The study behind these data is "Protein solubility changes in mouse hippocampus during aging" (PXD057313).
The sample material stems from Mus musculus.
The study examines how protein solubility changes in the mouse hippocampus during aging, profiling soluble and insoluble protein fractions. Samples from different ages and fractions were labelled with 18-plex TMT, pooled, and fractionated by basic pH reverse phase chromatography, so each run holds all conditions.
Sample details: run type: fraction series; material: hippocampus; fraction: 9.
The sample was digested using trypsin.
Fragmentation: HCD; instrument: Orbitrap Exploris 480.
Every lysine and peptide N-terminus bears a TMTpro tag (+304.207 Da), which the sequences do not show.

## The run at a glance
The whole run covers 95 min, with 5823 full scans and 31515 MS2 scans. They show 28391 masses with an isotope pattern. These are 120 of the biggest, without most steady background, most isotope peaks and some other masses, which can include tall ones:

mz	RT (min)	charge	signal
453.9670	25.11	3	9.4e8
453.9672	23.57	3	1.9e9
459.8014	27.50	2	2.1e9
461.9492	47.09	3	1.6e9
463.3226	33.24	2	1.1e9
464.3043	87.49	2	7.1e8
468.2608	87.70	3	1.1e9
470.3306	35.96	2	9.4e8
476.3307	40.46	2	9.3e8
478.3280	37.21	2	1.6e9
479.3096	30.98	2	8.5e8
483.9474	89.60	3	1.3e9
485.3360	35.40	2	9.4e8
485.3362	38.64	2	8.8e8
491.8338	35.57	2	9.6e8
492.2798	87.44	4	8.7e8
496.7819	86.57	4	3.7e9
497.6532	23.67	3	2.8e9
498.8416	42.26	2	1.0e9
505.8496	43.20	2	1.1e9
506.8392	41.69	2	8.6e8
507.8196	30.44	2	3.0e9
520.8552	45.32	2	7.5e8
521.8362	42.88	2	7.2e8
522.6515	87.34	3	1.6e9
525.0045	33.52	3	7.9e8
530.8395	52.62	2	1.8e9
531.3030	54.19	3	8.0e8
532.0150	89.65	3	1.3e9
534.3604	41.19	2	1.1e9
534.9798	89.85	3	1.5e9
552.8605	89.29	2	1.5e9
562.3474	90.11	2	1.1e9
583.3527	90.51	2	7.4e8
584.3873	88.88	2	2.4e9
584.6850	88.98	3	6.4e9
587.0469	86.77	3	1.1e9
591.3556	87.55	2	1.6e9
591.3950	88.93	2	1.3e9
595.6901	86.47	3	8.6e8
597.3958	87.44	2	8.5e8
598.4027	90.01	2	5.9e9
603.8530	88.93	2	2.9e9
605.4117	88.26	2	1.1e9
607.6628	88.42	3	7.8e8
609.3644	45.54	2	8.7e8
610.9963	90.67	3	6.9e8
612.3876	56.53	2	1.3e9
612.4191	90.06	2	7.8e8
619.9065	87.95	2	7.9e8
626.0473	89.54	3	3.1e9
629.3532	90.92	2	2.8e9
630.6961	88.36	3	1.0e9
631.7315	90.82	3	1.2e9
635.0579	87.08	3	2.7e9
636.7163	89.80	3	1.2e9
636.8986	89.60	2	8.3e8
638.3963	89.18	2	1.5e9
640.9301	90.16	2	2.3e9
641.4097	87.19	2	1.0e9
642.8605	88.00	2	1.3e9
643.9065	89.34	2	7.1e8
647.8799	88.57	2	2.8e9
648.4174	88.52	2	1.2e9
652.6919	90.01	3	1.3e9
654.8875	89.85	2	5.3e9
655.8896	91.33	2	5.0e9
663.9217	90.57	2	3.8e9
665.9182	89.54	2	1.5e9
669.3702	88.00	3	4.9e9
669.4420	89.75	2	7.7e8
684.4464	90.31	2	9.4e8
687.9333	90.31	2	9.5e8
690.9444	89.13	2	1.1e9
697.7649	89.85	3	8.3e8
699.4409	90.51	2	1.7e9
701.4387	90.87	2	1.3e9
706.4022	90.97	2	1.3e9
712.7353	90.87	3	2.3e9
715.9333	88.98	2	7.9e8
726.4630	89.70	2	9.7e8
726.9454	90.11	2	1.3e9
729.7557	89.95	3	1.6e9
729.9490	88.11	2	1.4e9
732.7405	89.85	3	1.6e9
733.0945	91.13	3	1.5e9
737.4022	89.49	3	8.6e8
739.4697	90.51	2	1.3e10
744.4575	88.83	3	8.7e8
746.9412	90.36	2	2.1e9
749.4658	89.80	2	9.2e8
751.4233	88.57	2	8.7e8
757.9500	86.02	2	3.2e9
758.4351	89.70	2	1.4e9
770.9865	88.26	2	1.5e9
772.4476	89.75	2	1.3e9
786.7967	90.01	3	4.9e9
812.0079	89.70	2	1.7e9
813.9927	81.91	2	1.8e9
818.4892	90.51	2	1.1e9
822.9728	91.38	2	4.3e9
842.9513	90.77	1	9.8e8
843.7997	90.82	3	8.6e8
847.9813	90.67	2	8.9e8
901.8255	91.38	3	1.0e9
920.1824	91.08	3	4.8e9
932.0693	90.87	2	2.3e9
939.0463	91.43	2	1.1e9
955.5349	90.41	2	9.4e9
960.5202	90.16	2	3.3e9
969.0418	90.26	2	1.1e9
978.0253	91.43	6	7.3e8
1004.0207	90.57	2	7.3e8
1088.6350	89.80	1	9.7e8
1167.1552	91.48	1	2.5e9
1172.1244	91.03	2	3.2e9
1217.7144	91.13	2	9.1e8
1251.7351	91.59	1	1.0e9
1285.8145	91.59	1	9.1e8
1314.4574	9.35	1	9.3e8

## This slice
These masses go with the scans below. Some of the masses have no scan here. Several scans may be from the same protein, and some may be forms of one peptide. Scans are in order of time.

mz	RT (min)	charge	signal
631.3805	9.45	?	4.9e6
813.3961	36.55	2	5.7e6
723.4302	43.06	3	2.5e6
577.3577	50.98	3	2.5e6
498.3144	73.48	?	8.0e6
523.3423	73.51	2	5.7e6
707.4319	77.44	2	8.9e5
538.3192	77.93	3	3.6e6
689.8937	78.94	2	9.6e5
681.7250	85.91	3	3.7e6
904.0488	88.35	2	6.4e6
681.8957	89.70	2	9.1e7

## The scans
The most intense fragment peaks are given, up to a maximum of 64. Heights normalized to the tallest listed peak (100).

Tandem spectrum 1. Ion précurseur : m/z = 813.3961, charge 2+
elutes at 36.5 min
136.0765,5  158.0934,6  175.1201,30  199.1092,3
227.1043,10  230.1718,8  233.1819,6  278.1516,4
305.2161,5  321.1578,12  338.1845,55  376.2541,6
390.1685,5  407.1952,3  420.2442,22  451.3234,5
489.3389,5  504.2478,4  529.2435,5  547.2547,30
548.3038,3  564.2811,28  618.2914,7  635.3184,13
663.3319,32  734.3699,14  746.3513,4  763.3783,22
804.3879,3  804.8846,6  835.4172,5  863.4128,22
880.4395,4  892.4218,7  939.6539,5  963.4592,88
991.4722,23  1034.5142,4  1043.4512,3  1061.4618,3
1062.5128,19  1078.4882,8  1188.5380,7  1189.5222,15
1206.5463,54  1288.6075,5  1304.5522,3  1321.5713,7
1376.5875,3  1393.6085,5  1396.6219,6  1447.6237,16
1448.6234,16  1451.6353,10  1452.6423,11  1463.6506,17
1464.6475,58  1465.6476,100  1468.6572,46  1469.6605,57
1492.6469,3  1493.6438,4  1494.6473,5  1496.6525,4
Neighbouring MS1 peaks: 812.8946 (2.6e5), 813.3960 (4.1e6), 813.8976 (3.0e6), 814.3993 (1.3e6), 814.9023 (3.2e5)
Explained peaks:
y8 963.4592
y2 338.1845
y10 1206.5463
b3 663.3319
y4-NH3 547.2547
y1 175.1201
y4 564.2811
b6 991.4722
b1 420.2442
y6 763.3783
b5 863.4128
b7 1062.5128
y10-NH3 1189.5222
b4 734.3699
y5 635.3184
y2-NH3 321.1578
int PE 227.1043
y9 1078.4882
y5-NH3 618.2914
y7 892.4218
y10-H2O 1188.5380
y1-NH3 158.0934
precursor-NH3^2 804.8846
whole tag 305.2161
a5 835.4172
b9 1288.6075
Imm-Y 136.0765
int PEY 390.1685
y6-NH3 746.3513
a7 1034.5142
y9-NH3 1061.4618
b2 548.3038
precursor-H2O^2 804.3879
int PE-CO 199.1092
Likeliest peptide: DQDAEQAPEYR (confidence 99%)

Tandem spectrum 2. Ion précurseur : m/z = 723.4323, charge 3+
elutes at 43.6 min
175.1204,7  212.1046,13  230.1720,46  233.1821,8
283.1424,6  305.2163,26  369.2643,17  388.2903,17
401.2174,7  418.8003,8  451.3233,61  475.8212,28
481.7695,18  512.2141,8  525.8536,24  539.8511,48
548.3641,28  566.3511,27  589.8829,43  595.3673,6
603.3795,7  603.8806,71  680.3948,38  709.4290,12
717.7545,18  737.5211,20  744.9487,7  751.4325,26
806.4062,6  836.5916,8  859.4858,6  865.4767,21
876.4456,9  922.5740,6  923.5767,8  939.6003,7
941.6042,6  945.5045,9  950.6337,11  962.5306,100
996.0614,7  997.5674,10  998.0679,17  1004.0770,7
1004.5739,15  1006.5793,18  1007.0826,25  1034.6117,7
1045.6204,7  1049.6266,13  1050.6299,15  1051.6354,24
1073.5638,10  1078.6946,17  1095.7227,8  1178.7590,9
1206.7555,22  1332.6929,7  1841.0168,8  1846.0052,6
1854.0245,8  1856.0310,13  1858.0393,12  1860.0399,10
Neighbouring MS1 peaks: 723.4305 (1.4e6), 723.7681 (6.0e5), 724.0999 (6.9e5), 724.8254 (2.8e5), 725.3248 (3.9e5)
Explained peaks:
y6 962.5306
b5^2 603.8806
y1 451.3233
b4^2 539.8511
y3 680.3948
b3^2 475.8212
y2 566.3511
y4 751.4325
whole tag 305.2163
b5 1206.7555
y5 865.4767
b1 737.5211
y6^2 481.7695
precursor-NH3^3 717.7545
b1^2 369.2643
b4 1078.6946
int PN 212.1046
b7^2 709.4290
b3 950.6337
y7-NH3 1073.5638
y6-NH3 945.5045
a5 1178.7590
b2 836.5916
int PNAND 512.2141
b2^2 418.8003
b8^2 744.9487
y9 1332.6929
int PNA 283.1424
b10^2 859.4858
b5-NH3^2 595.3673
Likeliest peptide: KVNQQPNANDK (confidence 99%)

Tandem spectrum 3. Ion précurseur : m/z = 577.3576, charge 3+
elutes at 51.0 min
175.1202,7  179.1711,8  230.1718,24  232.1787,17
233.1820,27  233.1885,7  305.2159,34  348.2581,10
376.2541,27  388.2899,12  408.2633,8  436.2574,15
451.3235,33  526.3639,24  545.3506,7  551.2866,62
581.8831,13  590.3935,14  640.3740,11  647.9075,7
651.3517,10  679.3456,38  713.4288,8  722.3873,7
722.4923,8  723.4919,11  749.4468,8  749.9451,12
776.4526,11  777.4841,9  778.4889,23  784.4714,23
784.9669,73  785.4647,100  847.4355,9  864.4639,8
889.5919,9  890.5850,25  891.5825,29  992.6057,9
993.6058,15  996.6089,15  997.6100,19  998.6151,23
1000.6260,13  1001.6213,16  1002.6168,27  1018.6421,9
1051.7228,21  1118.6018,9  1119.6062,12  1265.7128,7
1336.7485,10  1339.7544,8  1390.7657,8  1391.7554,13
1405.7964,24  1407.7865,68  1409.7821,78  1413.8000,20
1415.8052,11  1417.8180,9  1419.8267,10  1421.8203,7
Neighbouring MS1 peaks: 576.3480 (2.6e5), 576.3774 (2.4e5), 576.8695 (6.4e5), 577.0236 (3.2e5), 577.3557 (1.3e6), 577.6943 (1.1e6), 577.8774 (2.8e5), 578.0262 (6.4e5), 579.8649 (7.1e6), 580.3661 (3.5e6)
Explained peaks:
b2 551.2866
b3 679.3456
whole tag 305.2159
y1 451.3235
y4^2 526.3639
y4 1051.7228
b1 436.2574
y5^2 590.3935
y5-NH3^2 581.8831
b6^2 640.3740
a3 651.3517
b5 847.4355
a1 408.2633
y6^2 647.9075
Likeliest peptide: MDQPAKK (confidence 98%)

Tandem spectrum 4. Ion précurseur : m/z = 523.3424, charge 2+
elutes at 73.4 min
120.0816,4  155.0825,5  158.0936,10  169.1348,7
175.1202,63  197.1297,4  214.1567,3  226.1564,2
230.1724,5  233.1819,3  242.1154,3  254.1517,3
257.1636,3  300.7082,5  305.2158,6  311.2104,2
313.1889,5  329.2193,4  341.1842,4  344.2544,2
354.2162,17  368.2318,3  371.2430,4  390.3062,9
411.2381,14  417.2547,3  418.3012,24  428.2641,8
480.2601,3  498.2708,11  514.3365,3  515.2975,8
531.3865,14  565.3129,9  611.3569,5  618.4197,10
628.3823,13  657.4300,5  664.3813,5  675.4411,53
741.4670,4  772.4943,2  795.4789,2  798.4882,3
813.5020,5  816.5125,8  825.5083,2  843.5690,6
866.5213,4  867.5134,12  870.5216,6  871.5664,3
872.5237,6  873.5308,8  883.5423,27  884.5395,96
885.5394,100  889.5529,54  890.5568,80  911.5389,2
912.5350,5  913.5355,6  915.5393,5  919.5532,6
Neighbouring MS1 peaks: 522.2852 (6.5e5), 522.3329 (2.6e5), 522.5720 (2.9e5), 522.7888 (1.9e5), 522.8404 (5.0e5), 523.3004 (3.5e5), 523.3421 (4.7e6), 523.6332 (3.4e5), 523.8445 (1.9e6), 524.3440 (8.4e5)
Explained peaks:
y1 175.1202
b4 675.4411
b1 418.3012
y3-NH3 354.2162
b2 531.3865
y4-NH3 411.2381
y6 628.3823
y5-NH3 498.2708
y1-NH3 158.0936
b3 618.4197
a1 390.3062
y4 428.2641
y5 515.2975
a6 843.5690
whole tag 305.2158
y6-NH3 611.3569
b4-H2O 657.4300
int SGPV 341.1842
y3 371.2430
y2-NH3 257.1636
b6 871.5664
precursor-H2O^2 514.3365
int GPV 254.1517
int SGP 242.1154
b5 772.4943
Likeliest peptide: LISGPVR (confidence 99%)

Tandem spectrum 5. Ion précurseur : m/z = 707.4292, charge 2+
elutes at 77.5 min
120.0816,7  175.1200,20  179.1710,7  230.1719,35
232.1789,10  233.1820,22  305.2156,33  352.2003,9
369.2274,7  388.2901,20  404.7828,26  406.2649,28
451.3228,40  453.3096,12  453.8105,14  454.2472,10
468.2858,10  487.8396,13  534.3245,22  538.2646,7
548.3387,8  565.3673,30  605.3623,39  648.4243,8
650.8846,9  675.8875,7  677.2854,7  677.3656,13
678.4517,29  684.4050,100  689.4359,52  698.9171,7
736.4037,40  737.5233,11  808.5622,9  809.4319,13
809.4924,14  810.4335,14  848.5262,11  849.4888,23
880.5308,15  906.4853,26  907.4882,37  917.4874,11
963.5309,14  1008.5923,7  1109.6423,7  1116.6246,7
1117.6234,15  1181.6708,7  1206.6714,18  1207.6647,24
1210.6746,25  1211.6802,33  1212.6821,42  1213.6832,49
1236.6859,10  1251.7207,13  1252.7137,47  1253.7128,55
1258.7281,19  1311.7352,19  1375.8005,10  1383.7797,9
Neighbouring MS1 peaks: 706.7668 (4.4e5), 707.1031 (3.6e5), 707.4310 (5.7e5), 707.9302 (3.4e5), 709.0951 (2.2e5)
Explained peaks:
b4 736.4037
y1 451.3228
b3 605.3623
whole tag 305.2156
y2 565.3673
y3 678.4517
b1 406.2649
b5 849.4888
b2 534.3245
y5 880.5308
b6 963.5309
y4 809.4924
y2-NH3 548.3387
precursor-NH3^2 698.9171
y6 1008.5923
Likeliest peptide: TQAMLNK (confidence 99%)
Probably co-isolated: KAPPPIPPGSQAPPR [z=3] - y1 175.1200, y3 369.2274, b2 808.5622, y8 809.4319, y9 906.4853, y11 1116.6246, y12 1213.6832

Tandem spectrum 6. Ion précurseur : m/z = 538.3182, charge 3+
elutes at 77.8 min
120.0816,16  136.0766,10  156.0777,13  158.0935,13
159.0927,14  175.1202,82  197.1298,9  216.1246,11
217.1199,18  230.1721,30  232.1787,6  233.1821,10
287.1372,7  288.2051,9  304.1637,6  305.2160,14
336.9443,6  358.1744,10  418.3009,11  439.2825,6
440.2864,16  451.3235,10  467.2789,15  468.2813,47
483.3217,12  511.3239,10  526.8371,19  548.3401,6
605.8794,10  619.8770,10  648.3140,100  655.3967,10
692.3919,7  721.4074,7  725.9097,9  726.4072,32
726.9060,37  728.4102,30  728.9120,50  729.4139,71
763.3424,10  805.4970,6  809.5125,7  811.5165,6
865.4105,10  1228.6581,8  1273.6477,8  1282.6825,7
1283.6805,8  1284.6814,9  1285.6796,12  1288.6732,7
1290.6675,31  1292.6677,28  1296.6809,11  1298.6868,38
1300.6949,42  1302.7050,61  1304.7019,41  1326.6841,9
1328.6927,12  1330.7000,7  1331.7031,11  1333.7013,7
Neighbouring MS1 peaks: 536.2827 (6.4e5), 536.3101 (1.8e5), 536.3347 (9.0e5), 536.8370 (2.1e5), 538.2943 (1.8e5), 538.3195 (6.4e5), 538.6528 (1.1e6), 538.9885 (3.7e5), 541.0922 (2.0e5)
Explained peaks:
y5 648.3140
y1 175.1202
b4^2 526.8371
Imm-W 159.0927
whole tag 305.2160
y1-NH3 158.0935
b3^2 483.3217
b1 418.3009
y6 763.3424
b5^2 619.8770
y3-NH3 358.1744
b6^2 655.3967
y2-NH3 287.1372
y2 304.1637
Likeliest peptide: LKDSWAER (confidence 99%)

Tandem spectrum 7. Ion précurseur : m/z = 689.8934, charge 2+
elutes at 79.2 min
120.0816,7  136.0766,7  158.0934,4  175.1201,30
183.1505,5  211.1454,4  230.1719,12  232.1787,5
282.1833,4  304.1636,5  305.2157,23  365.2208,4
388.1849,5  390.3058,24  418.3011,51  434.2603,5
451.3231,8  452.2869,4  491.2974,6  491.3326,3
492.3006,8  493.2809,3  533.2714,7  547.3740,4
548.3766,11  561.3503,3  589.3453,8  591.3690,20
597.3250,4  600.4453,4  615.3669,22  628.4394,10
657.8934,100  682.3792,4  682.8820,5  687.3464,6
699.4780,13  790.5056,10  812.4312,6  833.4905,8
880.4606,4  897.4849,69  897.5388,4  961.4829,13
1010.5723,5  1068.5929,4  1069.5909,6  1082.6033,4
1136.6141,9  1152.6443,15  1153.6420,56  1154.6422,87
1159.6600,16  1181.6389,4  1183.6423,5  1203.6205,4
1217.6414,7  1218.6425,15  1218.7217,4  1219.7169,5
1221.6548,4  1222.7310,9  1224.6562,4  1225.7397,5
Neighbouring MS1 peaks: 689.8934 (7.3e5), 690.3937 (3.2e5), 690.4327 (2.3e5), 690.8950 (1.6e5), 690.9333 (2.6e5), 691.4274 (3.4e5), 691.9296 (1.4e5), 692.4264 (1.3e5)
Explained peaks:
precursor-CH4SO^2 657.8934
y8-CH4SO 897.4849
b1 418.3011
y1 175.1201
a1 390.3058
whole tag 305.2157
y8 961.4829
b4 699.4780
b3 628.4394
y4 533.2714
y6-CH4SO 687.3464
y2 304.1636
y3-NH3 388.1849
y1-NH3 158.0934
a3 600.4453
int PLA 282.1833
Likeliest peptide: LPLAM(ox)QTER (confidence 99%)

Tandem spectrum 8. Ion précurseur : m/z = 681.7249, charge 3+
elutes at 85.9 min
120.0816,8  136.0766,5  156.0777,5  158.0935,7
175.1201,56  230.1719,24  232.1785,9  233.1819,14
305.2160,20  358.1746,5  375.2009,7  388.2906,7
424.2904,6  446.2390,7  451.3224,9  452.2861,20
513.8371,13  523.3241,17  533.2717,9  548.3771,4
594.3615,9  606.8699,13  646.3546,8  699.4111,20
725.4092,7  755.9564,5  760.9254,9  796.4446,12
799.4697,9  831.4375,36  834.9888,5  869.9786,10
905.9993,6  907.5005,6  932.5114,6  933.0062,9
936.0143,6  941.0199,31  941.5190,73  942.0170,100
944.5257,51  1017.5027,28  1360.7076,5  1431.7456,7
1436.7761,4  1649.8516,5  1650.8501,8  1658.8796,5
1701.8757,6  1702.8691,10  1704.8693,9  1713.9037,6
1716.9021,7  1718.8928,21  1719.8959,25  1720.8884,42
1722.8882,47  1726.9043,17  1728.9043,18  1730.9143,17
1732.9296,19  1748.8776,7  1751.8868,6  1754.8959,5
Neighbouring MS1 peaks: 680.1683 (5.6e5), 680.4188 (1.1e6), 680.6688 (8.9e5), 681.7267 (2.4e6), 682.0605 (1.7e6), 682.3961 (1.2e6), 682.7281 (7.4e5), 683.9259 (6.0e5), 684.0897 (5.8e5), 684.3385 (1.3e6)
Explained peaks:
y1 175.1201
y8 831.4375
y10 1017.5027
whole tag 305.2160
b1 452.2861
b8^2 699.4111
b2 523.3241
b4^2 513.8371
b6^2 606.8699
y13^2 796.4446
y5 533.2717
y12^2 760.9254
b3 594.3615
b10^2 799.4697
Imm-F 120.0816
y6 646.3546
y3 375.2009
y4 446.2390
y11^2 725.4092
y1-NH3 158.0935
a1 424.2904
y3-NH3 358.1746
b11^2 834.9888
b9^2 755.9564
Likeliest peptide: FAAKGEGQLSAAER (confidence 99%)

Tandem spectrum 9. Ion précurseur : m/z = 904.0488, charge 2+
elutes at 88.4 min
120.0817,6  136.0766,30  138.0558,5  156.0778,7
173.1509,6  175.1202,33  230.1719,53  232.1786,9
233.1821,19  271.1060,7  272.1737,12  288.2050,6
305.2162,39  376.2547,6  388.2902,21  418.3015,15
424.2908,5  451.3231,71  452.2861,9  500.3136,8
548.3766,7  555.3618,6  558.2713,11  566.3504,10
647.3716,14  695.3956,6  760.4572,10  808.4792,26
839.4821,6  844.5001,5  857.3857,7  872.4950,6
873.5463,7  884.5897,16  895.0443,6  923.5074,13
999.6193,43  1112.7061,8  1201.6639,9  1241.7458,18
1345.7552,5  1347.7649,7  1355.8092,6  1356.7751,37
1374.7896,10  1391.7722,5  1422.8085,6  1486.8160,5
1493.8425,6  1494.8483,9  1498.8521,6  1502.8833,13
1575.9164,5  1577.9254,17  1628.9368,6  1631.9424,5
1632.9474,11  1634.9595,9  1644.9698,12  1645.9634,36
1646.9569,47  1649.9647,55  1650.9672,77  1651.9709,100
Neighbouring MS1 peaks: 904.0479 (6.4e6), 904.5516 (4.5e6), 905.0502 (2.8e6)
Explained peaks:
y1 451.3231
b3 999.6193
whole tag 305.2162
b6 1356.7751
y4 808.4792
b5 1241.7458
b2 884.5897
y5 923.5074
y2 566.3504
b1 452.2861
b4 1112.7061
y6 1355.8092
y3 695.3956
Imm-F 120.0817
precursor-H2O^2 895.0443
a1 424.2908
Likeliest peptide: FKDLEDK (confidence 99%)

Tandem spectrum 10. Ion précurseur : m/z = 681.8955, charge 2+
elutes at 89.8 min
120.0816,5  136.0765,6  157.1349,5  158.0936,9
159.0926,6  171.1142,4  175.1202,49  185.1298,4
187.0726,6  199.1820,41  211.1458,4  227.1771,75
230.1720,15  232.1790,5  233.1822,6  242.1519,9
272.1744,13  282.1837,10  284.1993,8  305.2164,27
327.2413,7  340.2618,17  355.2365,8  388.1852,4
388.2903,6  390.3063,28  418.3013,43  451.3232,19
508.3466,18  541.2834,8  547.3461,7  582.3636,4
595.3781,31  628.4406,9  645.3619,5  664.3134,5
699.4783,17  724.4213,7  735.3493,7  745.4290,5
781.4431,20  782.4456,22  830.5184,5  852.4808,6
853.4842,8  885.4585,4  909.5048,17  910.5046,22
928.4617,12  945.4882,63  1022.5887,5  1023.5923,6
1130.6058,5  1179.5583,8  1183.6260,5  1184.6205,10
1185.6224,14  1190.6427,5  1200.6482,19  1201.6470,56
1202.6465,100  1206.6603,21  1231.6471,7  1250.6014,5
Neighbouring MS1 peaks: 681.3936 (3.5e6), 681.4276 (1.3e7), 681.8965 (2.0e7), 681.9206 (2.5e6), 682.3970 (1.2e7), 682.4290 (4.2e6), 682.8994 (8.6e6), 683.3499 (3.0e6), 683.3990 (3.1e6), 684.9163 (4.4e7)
Relative to scan 7, this peptide measures about 16.00 Da lighter. The peaks in common include scan 7's b1, b3, b4 and y1. Moved by the same mass: scan 7's y8 to 945.4882.
Explained peaks:
y8 945.4882
y1 175.1202
b1 418.3013
a1 390.3063
whole tag 305.2164
b4 699.4783
y8-NH3 928.4617
int PLA 282.1837
y1-NH3 158.0936
b3 628.4406
int PLAMQ 541.2834
y6 735.3493
y5 664.3134
b5 830.5184
y3-NH3 388.1852
Likeliest peptide: LPLAMQTER (confidence 95%)

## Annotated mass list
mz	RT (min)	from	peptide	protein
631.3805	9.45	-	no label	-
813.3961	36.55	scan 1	DQDAEQAPEYR	Mog
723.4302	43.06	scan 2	KVNQQPNANDK	Usp14
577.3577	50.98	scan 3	MDQPAKK	Cit
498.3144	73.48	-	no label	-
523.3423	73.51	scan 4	LISGPVR	Itsn1
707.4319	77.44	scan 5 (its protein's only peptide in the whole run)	TQAMLNK	Bicra (or a close relative) (rests on one peptide)
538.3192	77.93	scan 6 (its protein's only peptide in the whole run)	LKDSWAER	Cyp51a1 (rests on one peptide)
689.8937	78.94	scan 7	LPLAM(ox)QTER	Sptbn4
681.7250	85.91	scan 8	FAAKGEGQLSAAER	Eef2
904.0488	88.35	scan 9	FKDLEDK	Usp14
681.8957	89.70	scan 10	LPLAMQTER	Sptbn4

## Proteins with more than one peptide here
- Scans 2 and 9: 2 peptides of Ubiquitin carboxyl-terminal hydrolase 14 (Usp14, Q9JMA1). These scans cover residues 374-391 of its 493 residues.